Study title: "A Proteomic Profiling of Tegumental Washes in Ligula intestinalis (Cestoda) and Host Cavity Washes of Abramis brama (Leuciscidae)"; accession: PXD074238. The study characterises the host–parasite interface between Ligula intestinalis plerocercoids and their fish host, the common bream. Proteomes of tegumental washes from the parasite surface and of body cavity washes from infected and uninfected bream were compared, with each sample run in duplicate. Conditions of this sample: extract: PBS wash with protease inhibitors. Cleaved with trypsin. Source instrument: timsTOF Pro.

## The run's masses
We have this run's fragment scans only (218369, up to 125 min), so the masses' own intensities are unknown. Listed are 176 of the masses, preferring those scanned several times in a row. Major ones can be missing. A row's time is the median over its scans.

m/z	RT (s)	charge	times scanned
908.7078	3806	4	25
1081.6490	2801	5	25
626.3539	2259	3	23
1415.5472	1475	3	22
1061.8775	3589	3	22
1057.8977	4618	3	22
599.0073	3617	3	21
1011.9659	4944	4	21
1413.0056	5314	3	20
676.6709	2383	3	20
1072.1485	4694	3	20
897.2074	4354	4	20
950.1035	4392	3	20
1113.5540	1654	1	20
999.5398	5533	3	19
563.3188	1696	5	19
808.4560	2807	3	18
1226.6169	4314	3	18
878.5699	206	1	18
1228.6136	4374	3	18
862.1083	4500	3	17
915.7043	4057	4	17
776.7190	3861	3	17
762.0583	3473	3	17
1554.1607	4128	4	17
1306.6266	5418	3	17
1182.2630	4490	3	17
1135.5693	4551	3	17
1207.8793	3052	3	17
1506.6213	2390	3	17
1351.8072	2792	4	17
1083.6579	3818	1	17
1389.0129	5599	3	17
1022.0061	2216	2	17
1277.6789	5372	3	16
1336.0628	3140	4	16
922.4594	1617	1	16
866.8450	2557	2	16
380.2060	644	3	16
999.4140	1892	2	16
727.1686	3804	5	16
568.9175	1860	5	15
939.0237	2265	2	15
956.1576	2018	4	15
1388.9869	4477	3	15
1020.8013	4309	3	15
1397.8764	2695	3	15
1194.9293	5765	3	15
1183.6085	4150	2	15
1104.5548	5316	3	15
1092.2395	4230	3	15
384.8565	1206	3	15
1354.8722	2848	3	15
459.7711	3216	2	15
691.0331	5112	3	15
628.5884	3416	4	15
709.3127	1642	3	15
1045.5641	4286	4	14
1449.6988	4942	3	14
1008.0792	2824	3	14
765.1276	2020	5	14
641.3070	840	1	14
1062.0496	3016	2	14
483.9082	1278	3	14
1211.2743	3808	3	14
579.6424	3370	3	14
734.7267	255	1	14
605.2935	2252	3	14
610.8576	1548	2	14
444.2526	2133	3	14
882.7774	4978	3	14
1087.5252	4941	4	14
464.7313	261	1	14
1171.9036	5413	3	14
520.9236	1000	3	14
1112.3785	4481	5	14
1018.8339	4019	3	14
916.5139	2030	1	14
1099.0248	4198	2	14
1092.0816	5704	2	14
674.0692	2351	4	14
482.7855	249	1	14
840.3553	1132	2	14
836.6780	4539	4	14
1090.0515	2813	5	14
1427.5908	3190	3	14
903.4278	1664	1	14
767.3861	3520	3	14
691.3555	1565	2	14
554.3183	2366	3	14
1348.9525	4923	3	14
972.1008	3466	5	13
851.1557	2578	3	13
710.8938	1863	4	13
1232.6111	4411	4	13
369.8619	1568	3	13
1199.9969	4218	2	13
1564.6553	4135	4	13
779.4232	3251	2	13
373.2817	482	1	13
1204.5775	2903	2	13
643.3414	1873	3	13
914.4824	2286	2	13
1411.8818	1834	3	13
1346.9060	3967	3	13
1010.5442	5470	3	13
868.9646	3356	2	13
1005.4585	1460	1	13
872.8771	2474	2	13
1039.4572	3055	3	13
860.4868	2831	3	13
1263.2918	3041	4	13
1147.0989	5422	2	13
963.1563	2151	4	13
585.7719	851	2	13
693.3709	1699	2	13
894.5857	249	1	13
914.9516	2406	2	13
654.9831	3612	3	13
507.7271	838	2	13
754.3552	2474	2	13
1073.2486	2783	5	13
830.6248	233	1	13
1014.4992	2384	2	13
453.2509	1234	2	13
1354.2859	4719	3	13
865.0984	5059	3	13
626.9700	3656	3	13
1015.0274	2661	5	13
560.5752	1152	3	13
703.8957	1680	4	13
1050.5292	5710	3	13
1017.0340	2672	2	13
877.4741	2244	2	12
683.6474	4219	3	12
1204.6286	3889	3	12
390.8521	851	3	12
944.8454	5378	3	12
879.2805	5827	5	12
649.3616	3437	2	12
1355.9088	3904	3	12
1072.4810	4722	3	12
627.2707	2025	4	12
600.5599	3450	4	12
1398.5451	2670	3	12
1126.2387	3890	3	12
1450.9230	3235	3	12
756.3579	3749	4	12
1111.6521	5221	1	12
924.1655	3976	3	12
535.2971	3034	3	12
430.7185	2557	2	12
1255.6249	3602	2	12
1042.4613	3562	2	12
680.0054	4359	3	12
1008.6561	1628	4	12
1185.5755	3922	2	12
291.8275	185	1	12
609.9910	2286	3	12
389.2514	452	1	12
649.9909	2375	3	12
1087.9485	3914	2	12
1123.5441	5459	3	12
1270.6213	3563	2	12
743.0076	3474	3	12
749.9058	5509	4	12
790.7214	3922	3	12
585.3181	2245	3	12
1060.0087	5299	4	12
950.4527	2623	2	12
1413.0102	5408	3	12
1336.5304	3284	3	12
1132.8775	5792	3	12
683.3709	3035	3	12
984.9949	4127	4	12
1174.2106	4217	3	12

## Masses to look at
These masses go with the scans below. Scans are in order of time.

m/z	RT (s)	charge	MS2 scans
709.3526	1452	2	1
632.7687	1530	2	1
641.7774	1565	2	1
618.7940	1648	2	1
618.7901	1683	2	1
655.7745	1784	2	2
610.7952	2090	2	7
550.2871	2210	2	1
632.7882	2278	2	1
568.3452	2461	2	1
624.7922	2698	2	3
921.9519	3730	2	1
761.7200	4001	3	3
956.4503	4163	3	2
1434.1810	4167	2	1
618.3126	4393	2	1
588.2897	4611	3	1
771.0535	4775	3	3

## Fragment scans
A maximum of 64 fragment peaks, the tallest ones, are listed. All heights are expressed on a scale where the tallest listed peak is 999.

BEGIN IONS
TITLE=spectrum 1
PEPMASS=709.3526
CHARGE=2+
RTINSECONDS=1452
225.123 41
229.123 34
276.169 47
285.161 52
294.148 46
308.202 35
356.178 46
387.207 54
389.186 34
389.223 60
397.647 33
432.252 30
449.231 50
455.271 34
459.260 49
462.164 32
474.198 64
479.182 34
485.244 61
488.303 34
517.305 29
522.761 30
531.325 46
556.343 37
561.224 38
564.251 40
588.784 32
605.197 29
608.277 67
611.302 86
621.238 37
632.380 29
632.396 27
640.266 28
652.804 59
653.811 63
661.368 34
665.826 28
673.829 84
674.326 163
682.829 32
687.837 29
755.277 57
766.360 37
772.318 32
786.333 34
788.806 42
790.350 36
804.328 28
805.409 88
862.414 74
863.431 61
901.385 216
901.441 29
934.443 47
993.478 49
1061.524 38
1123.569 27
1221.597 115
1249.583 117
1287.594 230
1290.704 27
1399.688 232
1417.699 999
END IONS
Sequence: IQFKPDDGTGPDK (prob. 0.99)
Explained peaks: 804.328 y8, 901.385 y9, 588.784 y11^2+, 652.804 y12^2+, 389.223 b3, 517.305 b4, 901.441 b8, 786.333 y8-18, 1287.594 y12-17, 225.123 b2-17

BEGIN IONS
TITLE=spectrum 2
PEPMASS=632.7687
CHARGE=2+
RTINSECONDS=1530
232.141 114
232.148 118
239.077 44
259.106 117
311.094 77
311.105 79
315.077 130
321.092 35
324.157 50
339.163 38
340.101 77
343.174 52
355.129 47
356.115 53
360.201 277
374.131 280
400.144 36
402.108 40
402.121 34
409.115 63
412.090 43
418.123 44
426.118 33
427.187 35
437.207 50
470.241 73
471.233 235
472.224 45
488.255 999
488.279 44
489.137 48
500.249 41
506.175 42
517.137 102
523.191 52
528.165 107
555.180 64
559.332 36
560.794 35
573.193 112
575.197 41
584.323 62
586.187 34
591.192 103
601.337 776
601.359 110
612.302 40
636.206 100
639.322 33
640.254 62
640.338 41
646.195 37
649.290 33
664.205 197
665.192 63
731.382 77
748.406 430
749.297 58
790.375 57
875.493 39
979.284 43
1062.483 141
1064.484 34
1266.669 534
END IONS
Sequence: DSD[-18.0106]GC[+57.0215]FIQQGR (prob. 0.85)
Explained peaks: 232.141 y2, 360.201 y3, 488.255 y4, 601.337 y5, 748.406 y6, 1062.483 y9, 517.137 b5, 664.205 b6, 343.174 y3-17, 471.233 y4-17, 584.323 y5-17, 731.382 y6-17, 646.195 b6-18, 489.137 a5, 636.206 a6, 315.077 int(D[-18.0106]GC[+57.0215]), 402.108 int(SD[-18.0106]GC[+57.0215])

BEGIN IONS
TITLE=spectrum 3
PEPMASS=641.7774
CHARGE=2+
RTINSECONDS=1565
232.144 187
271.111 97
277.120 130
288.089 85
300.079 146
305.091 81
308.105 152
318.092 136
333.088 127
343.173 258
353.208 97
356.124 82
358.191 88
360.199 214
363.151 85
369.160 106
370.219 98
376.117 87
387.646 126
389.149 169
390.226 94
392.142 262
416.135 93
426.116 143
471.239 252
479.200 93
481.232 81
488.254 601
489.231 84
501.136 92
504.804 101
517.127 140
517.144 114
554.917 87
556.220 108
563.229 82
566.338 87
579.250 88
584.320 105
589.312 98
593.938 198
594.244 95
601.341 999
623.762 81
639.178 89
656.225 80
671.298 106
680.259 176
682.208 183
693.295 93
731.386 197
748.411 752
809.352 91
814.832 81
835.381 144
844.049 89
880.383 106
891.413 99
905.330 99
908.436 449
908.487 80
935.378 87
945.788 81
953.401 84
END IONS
Compared with scan 2, this peptide measures about 18.02 Da heavier. Shared peaks include scan 2's y2, y3, y4, y5 and y6. Moved by the same mass: that scan's b6 to 682.208.
Sequence: DSDGC[+57.0215]FIQQGR (prob. 0.99)
Explained peaks: 232.144 y2, 360.199 y3, 488.254 y4, 601.341 y5, 748.411 y6, 908.436 y7, 318.092 b3, 682.208 b6, 343.173 y3-17, 471.239 y4-17, 584.320 y5-17, 731.386 y6-17, 891.413 y7-17, 300.079 b3-18, 517.127 b5-18, 905.330 b8-18, 308.105 int(C[+57.0215]F), 333.088 int(DGC[+57.0215])

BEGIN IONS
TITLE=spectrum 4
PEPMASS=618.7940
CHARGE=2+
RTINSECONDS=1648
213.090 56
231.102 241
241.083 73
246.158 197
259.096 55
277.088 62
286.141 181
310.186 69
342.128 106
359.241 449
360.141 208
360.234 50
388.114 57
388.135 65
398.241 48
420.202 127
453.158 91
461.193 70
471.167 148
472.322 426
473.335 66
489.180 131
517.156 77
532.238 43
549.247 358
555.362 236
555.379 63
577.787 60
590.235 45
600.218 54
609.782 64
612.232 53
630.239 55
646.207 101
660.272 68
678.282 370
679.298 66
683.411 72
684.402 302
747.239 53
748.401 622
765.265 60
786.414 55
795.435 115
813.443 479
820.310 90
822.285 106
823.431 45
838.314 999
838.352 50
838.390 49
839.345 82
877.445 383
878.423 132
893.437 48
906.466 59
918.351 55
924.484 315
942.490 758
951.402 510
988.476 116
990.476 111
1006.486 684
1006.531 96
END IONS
Sequence: TEEEEM[+15.9949]ILAR (prob. 0.99)
Explained peaks: 246.158 y2, 359.241 y3, 472.322 y4, 310.186 y5^2+, 748.401 y6, 877.445 y7, 1006.486 y8, 231.102 b2, 360.141 b3, 489.180 b4, 765.265 b6, 555.362 y5-64, 684.402 y6-64, 813.443 y7-64, 942.490 y8-64, 988.476 y8-18, 213.090 b2-18, 342.128 b3-18, 471.167 b4-18, 600.218 b5-18, 747.239 b6-18, 609.782 parent-18^2+, 388.135 int(EEE)

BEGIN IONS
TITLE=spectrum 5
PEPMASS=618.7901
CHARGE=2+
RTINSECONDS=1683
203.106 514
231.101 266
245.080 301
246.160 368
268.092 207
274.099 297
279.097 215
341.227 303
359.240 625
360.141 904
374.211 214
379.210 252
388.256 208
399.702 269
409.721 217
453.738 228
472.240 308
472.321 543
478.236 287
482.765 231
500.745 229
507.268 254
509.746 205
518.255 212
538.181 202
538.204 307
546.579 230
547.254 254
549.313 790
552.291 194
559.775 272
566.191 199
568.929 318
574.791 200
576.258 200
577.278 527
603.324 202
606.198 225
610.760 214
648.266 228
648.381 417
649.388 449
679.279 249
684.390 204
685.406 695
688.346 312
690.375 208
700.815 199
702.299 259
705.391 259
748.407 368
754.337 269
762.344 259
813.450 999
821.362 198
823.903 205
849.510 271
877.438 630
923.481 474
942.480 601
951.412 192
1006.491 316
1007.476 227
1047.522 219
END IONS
The same precursor as scan 4. Recurring here: that scan's b2, b3, y2, y3, y4, y6, y7 and y8.
Sequence: TEEEEM[+15.9949]ILAR (prob. 0.99)
Explained peaks: 246.160 y2, 359.240 y3, 472.321 y4, 748.407 y6, 877.438 y7, 1006.491 y8, 231.101 b2, 360.141 b3, 813.450 y7-64, 203.106 a2, 374.211 int(M[+15.9949]IL)

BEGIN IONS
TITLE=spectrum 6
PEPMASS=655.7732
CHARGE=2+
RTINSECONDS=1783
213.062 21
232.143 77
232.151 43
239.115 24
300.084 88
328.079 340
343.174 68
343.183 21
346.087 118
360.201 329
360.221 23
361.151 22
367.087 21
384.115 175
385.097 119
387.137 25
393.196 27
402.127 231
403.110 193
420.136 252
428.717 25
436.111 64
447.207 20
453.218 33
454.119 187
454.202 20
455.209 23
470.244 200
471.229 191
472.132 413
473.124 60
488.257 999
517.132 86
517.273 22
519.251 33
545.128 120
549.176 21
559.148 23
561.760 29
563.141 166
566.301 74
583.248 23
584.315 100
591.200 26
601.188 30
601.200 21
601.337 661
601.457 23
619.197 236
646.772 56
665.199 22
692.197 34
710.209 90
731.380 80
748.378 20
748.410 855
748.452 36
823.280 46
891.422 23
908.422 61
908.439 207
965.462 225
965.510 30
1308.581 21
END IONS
Compared with scan 3, this peptide measures about 27.99 Da heavier. Recurring here: that scan's y2, y3, y4, y5, y6 and y7. Moved by the same mass: scan 3's b3 to 346.087, b6 to 710.209.
Sequence: [+27.9949]-DSDGC[+57.0215]FIQQGR (prob. 0.85)
Explained peaks: 232.143 y2, 360.201 y3, 488.257 y4, 601.337 y5, 748.410 y6, 908.439 y7, 965.462 y8, 346.087 b3, 403.110 b4, 563.141 b5, 710.209 b6, 343.174 y3-17, 470.244 y4-18, 471.229 y4-17, 584.315 y5-17, 731.380 y6-17, 891.422 y7-17, 328.079 b3-18, 385.097 b4-18, 545.128 b5-18, 692.197 b6-18, 646.772 parent-18^2+, 517.273 int(FIQQ)

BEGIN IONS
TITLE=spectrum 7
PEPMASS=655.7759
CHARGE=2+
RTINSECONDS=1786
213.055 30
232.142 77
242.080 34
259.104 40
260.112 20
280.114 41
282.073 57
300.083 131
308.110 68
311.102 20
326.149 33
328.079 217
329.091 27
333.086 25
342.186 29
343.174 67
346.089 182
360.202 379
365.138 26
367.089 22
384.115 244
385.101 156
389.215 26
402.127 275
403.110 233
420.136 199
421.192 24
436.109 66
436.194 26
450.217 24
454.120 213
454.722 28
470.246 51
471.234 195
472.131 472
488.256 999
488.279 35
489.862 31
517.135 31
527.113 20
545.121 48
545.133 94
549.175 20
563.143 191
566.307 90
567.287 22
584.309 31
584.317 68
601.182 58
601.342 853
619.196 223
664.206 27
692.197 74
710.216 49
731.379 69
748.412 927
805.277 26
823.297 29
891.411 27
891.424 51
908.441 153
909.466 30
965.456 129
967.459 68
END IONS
Same precursor as scan 6 and at about the same time. The peaks in common include scan 6's b6, y2, y3, y4, y5, y6, y7 and y8.
Sequence: [+27.9949]-DSDGC[+57.0215]FIQQGR (prob. 0.85)
Explained peaks: 232.142 y2, 360.202 y3, 488.256 y4, 601.342 y5, 748.412 y6, 908.441 y7, 454.722 y7^2+, 965.456 y8, 346.089 b3, 403.110 b4, 563.143 b5, 710.216 b6, 823.297 b7, 343.174 y3-17, 470.246 y4-18, 471.234 y4-17, 584.317 y5-17, 731.379 y6-17, 891.411 y7-17, 213.055 b2-18, 328.079 b3-18, 385.101 b4-18, 545.133 b5-18, 692.197 b6-18, 805.277 b7-18, 280.114 int(C[+57.0215]F-28), 308.110 int(C[+57.0215]F), 333.086 int(DGC[+57.0215]), 421.192 int(C[+57.0215]FI)

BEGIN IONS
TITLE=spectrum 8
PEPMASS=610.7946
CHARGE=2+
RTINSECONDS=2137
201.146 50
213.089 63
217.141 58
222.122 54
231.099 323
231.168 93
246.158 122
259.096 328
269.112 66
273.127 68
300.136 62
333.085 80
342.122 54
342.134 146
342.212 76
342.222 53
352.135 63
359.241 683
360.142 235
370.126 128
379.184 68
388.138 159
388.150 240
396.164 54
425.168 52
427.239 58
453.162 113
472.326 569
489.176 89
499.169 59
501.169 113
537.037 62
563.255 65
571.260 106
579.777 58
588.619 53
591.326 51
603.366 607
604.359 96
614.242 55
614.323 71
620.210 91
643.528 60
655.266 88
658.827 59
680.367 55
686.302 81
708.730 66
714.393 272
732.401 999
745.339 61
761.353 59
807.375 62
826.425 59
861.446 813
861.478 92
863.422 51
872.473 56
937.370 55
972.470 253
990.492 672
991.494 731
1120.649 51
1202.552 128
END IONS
Compared with scan 5, the neutral mass is about 15.99 Da lighter. The peaks in common include that scan's b2, b3, y2, y3 and y4. Moved by the same mass: that scan's y6 to 732.401, y7 to 861.446, y8 to 990.492.
Sequence: TEEEEMILAR (prob. 0.99)
Explained peaks: 246.158 y2, 359.241 y3, 472.326 y4, 603.366 y5, 732.401 y6, 861.446 y7, 990.492 y8, 231.099 b2, 360.142 b3, 489.176 b4, 342.212 y3-17, 714.393 y6-18, 972.470 y8-18, 213.089 b2-18, 342.134 b3-18, 370.126 int(EEE-18), 388.138 int(EEE), 991.494 y8 iso1

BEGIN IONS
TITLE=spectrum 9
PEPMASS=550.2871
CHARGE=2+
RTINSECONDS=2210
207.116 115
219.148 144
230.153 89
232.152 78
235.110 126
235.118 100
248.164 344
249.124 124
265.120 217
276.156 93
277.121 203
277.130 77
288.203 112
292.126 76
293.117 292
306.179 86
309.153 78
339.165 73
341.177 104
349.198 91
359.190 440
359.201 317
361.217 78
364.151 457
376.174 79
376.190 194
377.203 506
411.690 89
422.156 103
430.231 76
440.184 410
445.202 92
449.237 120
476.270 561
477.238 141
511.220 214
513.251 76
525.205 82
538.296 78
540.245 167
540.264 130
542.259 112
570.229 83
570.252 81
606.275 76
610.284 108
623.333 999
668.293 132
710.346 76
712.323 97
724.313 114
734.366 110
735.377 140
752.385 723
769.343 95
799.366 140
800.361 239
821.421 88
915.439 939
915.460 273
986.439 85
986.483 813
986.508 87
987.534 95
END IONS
Sequence: IAYEFVETK (prob. 0.99)
Explained peaks: 248.164 y2, 377.203 y3, 476.270 y4, 623.333 y5, 752.385 y6, 915.439 y7, 986.483 y8, 477.238 b4, 230.153 y2-18, 359.190 y3-18, 734.366 y6-18, 449.237 a4, 235.110 int(AY), 364.151 int(AYE), 376.190 int(EFV), 440.184 int(YEF), 511.220 int(AYEF)

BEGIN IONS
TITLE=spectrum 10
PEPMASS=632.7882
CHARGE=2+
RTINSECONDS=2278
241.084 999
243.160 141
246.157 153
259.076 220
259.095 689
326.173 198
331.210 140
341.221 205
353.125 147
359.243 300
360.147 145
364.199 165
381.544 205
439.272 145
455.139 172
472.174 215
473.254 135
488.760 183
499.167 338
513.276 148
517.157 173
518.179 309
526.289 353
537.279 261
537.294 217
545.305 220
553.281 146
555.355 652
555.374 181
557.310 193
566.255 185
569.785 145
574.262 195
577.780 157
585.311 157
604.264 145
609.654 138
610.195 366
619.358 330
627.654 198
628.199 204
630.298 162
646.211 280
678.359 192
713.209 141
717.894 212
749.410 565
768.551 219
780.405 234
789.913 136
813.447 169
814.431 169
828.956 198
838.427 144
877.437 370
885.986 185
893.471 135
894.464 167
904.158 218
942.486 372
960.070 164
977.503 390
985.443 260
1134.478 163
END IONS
Compared with scan 4, the neutral mass is about 27.99 Da heavier. Shared peaks include scan 4's y2, y3 and y7. Shifted by that mass: scan 4's b2 to 259.095.
Sequence: [+27.9949]-TEEEEM[+15.9949]ILAR (prob. 0.80); else T[+27.9949]EEEEM[+15.9949]ILAR (prob. 0.05)
Explained peaks under the best match: 246.157 y2, 359.243 y3, 619.358 y5, 877.437 y7, 259.095 b2, 646.211 b5, 813.447 y7-64, 942.486 y8-64, 241.084 b2-18, 499.167 b4-18, 628.199 b5-18, 360.147 a3

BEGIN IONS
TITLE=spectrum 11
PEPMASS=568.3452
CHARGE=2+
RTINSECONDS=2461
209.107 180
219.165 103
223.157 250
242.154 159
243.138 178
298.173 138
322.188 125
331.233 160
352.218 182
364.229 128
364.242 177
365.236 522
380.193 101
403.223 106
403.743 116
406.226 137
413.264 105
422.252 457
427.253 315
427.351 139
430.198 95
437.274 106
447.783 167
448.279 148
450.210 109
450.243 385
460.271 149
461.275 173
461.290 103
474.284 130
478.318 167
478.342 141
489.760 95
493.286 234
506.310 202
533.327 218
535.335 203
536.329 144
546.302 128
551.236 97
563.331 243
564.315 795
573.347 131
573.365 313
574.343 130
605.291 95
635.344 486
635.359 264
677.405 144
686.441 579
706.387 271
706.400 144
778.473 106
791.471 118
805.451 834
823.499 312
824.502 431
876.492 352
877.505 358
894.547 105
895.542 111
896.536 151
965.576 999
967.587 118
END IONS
Sequence: AVAAHLLEAIK (prob. 0.99)
Explained peaks: 331.233 y3, 460.271 y4, 573.365 y5, 686.441 y6, 823.499 y7, 894.547 y8, 965.576 y9, 242.154 b3, 450.243 b5, 563.331 b6, 805.451 b8, 876.492 b9, 403.743 y7-17^2+, 877.505 y8-17, 474.284 y9-18^2+, 422.252 a5, 535.335 a6, 322.188 int(AHL), 427.253 int(LLEA)

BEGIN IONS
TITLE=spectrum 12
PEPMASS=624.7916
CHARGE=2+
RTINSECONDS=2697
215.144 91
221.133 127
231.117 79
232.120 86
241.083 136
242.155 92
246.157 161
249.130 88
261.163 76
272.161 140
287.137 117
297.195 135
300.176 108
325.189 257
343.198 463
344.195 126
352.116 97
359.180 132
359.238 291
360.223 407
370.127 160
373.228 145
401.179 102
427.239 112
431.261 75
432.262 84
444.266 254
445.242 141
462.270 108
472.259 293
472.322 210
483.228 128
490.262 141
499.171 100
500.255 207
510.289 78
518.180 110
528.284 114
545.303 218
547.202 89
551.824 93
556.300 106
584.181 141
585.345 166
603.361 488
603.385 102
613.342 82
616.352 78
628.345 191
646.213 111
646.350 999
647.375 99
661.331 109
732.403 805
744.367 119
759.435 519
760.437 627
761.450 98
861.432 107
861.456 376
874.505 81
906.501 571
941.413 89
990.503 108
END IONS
Against scan 8, the neutral mass is about 27.99 Da heavier. Recurring here: scan 8's y2, y3, y4, y5, y6, y7 and y8.
Sequence: [+27.9949]-TEEEEMILAR (prob. 0.80); else T[+27.9949]EEEEMILAR (prob. 0.05)
Explained peaks under the best match: 246.157 y2, 359.238 y3, 472.322 y4, 603.361 y5, 732.403 y6, 861.456 y7, 990.503 y8, 646.213 b5, 241.083 b2-18, 370.127 b3-18, 499.171 b4-18

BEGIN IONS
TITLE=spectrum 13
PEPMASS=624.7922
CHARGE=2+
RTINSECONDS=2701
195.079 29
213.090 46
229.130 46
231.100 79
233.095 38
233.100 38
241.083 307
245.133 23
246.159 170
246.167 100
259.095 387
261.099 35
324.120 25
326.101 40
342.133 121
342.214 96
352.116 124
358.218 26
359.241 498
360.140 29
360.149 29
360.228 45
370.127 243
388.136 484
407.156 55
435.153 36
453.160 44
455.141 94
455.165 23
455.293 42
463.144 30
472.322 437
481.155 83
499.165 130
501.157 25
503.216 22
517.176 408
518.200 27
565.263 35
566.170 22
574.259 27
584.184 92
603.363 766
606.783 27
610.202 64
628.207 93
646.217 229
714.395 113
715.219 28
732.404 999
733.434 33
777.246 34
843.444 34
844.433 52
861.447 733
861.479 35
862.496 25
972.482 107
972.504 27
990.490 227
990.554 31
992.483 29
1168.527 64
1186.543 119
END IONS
Relative to scan 8, the neutral mass is about 28.00 Da heavier. Shared peaks include scan 8's y2, y3, y4, y5, y6, y7 and y8. Moved by the same mass: scan 8's b2 to 259.095, b3 to 388.136, b4 to 517.176.
Sequence: [+27.9949]-TEEEEMILAR (prob. 0.90)
Explained peaks: 246.159 y2, 359.241 y3, 472.322 y4, 603.363 y5, 732.404 y6, 861.447 y7, 990.490 y8, 259.095 b2, 388.136 b3, 517.176 b4, 646.217 b5, 229.130 y2-17, 342.214 y3-17, 455.293 y4-17, 714.395 y6-18, 843.444 y7-18, 972.482 y8-18, 241.083 b2-18, 370.127 b3-18, 499.165 b4-18, 628.207 b5-18, 231.100 a2, 360.140 a3, 245.133 int(MI), 358.218 int(MIL), 503.216 int(EEMI)

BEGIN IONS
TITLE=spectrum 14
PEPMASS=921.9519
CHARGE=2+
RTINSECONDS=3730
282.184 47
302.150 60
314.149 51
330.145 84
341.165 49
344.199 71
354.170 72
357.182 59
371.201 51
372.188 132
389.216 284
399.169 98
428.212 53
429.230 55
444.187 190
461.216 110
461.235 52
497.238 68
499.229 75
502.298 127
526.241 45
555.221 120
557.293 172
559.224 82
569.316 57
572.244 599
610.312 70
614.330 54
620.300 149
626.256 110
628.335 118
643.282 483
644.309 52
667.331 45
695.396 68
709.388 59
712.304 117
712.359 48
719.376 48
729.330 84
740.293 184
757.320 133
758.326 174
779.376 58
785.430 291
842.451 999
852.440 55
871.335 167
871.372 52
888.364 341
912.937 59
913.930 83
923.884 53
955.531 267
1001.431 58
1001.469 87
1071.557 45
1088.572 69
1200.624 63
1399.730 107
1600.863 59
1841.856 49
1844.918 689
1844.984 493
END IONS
Sequence: [-17.0265]-QFANQANMIGPWIQNK (prob. 0.99)
Explained peaks: 389.216 y3, 502.298 y4, 785.430 y6, 842.451 y7, 955.531 y8, 1200.624 y10, 1399.730 y12, 330.145 b3, 444.187 b4, 572.244 b5, 643.282 b6, 757.320 b7, 888.364 b8, 371.201 y3-18, 372.188 y3-17, 555.221 b5-17, 626.256 b6-17, 740.293 b7-17, 871.335 b8-17, 302.150 a3, 729.330 a7, 912.937 parent-18^2+, 461.216 int(FANQ)

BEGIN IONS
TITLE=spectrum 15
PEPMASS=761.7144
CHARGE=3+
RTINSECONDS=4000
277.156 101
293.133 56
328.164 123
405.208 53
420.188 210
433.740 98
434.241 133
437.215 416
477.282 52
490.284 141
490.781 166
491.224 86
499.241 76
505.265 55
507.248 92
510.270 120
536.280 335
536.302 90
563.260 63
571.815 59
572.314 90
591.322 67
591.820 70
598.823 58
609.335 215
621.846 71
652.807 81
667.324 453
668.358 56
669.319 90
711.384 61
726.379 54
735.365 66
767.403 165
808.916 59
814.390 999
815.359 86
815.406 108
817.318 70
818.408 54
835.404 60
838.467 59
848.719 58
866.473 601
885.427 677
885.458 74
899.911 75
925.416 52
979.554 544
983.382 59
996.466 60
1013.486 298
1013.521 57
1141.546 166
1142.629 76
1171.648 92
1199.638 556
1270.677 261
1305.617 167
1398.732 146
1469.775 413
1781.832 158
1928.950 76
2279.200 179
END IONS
Sequence: TATHVVTGVLYGAQAFMVFDR (prob. 0.90)
Explained peaks: 437.215 y3, 536.280 y4, 667.324 y5, 814.390 y6, 885.427 y7, 1013.486 y8, 507.248 y8^2+, 1141.546 y10, 652.807 y11^2+, 510.270 b5, 609.335 b6, 767.403 b8, 866.473 b9, 433.740 b9^2+, 979.554 b10, 490.284 b10^2+, 1142.629 b11, 571.815 b11^2+, 1199.638 b12, 1270.677 b13, 1398.732 b14, 1469.775 b15, 808.916 b16^2+, 420.188 y3-17, 996.466 y8-17, 591.322 b6-18, 726.379 b15-18^2+, 1171.648 a12, 277.156 int(LY), 328.164 int(GAQA), 490.781 b10^2+ iso1

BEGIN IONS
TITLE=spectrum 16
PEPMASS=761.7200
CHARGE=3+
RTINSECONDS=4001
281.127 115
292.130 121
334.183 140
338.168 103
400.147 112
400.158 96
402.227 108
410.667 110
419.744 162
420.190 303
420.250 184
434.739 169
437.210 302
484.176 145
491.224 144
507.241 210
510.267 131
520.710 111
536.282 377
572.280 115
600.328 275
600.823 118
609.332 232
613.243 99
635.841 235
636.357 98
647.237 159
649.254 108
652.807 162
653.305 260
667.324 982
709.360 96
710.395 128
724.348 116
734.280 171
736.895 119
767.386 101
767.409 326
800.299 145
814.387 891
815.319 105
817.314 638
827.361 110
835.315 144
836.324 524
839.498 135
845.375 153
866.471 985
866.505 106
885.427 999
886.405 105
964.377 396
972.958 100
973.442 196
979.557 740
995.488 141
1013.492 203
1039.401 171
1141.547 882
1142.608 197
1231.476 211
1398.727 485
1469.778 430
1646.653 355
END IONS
Same precursor as scan 15 and at about the same time. Shared peaks include scan 15's y4, y5, y6, y7, y8, y8^2+, y10 and y11^2+.
Sequence: TATHVVTGVLYGAQAFMVFDR (prob. 0.99)
Explained peaks: 437.210 y3, 536.282 y4, 667.324 y5, 814.387 y6, 885.427 y7, 1013.492 y8, 507.241 y8^2+, 1141.547 y10, 652.807 y11^2+, 709.360 y12^2+, 510.267 b5, 609.332 b6, 710.395 b7, 767.409 b8, 866.471 b9, 979.557 b10, 1142.608 b11, 600.328 b12^2+, 635.841 b13^2+, 1398.727 b14, 1469.778 b15, 420.190 y3-17, 995.488 y8-18, 292.130 int(YGA)

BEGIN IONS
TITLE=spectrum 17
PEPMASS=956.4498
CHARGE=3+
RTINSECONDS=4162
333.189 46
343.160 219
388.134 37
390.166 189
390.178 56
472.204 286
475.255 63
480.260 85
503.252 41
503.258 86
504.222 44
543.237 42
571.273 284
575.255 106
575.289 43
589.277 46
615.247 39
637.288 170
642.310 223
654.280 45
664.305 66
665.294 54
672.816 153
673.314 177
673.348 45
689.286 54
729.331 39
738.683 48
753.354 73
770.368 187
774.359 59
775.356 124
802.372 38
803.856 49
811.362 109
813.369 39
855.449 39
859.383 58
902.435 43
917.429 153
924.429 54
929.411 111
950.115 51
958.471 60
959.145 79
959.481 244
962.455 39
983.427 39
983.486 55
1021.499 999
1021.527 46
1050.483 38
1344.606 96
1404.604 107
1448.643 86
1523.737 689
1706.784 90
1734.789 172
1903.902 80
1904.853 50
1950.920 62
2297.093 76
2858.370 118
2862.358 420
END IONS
Sequence: NEVEVAQFQNNAPEYLPLSEDFWK (prob. 0.99)
Explained peaks: 333.189 y2, 480.260 y3, 811.362 y6, 1021.499 y8, 1523.737 y12, 1950.920 y16, 2297.093 y19, 343.160 b3, 472.204 b4, 571.273 b5, 642.310 b6, 770.368 b7, 917.429 b8, 1344.606 b12, 390.166 int(PEY), 390.178 int(FQN), 503.252 int(PEYL), 504.222 int(FQNN)

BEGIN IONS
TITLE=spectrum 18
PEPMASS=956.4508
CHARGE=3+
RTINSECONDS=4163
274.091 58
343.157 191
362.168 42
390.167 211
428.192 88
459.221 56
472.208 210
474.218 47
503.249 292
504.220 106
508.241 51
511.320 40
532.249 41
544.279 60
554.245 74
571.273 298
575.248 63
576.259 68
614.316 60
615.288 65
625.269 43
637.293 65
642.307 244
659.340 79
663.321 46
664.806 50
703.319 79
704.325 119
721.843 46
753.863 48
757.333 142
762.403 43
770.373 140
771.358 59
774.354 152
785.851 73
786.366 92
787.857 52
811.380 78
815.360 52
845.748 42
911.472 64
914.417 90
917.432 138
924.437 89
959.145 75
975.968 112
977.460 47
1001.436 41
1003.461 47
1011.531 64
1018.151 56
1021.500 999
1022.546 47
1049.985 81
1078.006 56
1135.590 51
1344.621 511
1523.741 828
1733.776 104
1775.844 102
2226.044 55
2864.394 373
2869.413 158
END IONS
Same precursor as scan 17 and at about the same time. Recurring here: that scan's b4, b5, b6, b7, b8, b12, y8 and y12.
Sequence: NEVEVAQFQNNAPEYLPLSEDFWK (prob. 0.90)
Explained peaks: 924.437 y7, 1021.500 y8, 1523.741 y12, 975.968 y16^2+, 2226.044 y18, 343.157 b3, 472.208 b4, 571.273 b5, 642.307 b6, 770.373 b7, 917.432 b8, 1344.621 b12, 1733.776 b15, 753.863 y12-17^2+, 554.245 b5-17, 614.316 a6, 390.167 int(PEY), 503.249 int(PEYL), 504.220 int(FQNN)

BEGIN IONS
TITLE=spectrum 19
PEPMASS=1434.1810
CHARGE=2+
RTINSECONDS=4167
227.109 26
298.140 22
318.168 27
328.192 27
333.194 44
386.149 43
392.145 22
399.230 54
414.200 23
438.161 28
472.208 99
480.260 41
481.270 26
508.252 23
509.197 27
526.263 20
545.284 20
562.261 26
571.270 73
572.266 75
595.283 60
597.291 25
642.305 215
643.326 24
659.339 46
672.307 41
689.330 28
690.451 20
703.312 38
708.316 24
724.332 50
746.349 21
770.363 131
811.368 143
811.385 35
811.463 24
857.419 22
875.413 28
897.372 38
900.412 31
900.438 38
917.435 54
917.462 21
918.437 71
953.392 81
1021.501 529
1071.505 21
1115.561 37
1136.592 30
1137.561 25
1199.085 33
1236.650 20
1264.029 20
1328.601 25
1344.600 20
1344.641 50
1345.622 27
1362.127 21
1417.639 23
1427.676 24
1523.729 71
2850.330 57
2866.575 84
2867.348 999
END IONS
The same neutral mass as scan 18, in a different charge state and at about the same time. Shared peaks include scan 18's b4, b5, b6, b7, b8, b12, y8 and y12.
Sequence: NEVEVAQFQNNAPEYLPLSEDFWK (prob. 0.99)
Explained peaks: 333.194 y2, 480.260 y3, 595.283 y4, 724.332 y5, 811.368 y6, 1021.501 y8, 1523.729 y12, 472.208 b4, 571.270 b5, 642.305 b6, 770.363 b7, 917.435 b8, 1344.600 b12, 900.412 b8-17, 2867.348 parent, 298.140 int(APE), 392.145 int(EDF)

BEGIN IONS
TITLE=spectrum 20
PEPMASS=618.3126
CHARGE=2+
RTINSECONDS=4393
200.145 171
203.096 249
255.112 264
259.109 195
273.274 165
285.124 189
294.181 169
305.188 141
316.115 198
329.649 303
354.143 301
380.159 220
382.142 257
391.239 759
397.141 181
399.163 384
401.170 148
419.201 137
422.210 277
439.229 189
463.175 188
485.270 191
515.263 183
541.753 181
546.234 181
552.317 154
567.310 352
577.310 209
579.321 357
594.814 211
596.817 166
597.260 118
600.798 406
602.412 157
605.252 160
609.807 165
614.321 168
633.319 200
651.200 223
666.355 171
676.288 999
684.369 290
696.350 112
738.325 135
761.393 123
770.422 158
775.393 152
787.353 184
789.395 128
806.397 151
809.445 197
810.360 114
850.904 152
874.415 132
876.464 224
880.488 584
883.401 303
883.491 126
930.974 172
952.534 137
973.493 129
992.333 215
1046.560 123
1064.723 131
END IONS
Sequence: [+27.9949]-AANNFLWPFK (prob. 0.90)
Explained peaks: 294.181 y2, 391.239 y3, 577.310 y4, 285.124 b3, 399.163 b4, 546.234 b5, 382.142 b4-17, 609.807 parent-17^2+

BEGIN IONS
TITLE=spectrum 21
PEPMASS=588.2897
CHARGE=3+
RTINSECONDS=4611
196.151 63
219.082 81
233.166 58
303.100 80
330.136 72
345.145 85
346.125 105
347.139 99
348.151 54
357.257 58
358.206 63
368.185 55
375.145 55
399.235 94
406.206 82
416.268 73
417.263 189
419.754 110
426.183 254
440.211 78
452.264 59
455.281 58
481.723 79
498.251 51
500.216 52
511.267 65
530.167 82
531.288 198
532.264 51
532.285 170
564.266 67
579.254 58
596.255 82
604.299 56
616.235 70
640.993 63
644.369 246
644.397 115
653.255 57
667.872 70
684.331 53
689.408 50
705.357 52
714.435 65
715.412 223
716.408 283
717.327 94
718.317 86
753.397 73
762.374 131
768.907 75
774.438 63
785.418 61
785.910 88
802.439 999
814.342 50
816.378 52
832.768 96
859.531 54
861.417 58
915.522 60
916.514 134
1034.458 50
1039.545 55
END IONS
Sequence: MSQLEQMLSALDQLR (prob. 0.90)
Explained peaks: 416.268 y3, 531.288 y4, 644.369 y5, 715.412 y6, 358.206 y6^2+, 802.439 y7, 915.522 y8, 219.082 b2, 347.139 b3, 717.327 b6, 399.235 y3-17, 785.418 y7-17

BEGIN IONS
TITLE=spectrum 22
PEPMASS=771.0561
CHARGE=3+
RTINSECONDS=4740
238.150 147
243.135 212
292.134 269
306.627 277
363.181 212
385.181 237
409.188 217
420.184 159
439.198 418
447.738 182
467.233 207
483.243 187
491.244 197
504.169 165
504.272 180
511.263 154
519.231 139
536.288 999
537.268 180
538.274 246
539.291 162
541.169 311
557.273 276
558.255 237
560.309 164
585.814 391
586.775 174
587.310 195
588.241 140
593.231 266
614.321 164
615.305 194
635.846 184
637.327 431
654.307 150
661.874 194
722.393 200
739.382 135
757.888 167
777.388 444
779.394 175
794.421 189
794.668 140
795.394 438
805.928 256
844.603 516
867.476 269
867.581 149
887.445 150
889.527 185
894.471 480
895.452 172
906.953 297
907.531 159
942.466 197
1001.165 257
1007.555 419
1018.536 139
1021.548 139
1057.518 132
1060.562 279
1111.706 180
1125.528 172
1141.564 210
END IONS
Sequence: [+27.9949]-TATHVVTGVLYGAQAFMVFDR (prob. 0.35)
Explained peaks: 536.288 y4, 1141.564 y10, 887.445 y16^2+, 439.198 b4, 637.327 b6, 795.394 b8, 894.471 b9, 447.738 b9^2+, 1007.555 b10, 504.272 b10^2+, 585.814 b11^2+, 614.321 b12^2+, 420.184 y3-17, 777.388 b8-18

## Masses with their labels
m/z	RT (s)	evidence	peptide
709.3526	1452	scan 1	IQFKPDDGTGPDK
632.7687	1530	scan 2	DSD[-18.0106]GC[+57.0215]FIQQGR
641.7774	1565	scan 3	DSDGC[+57.0215]FIQQGR
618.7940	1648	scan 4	TEEEEM[+15.9949]ILAR
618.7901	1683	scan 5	TEEEEM[+15.9949]ILAR
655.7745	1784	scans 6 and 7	[+27.9949]-DSDGC[+57.0215]FIQQGR
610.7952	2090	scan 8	TEEEEMILAR
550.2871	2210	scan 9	IAYEFVETK
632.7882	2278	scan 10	[+27.9949]-TEEEEM[+15.9949]ILAR (site uncertain)
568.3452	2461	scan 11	AVAAHLLEAIK
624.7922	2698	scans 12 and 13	[+27.9949]-TEEEEMILAR
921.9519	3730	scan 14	[-17.0265]-QFANQANMIGPWIQNK
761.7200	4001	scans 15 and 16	TATHVVTGVLYGAQAFMVFDR
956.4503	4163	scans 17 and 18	NEVEVAQFQNNAPEYLPLSEDFWK
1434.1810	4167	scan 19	NEVEVAQFQNNAPEYLPLSEDFWK
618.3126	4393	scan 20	[+27.9949]-AANNFLWPFK
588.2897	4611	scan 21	MSQLEQMLSALDQLR
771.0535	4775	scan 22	[+27.9949]-TATHVVTGVLYGAQAFMVFDR (only a guess)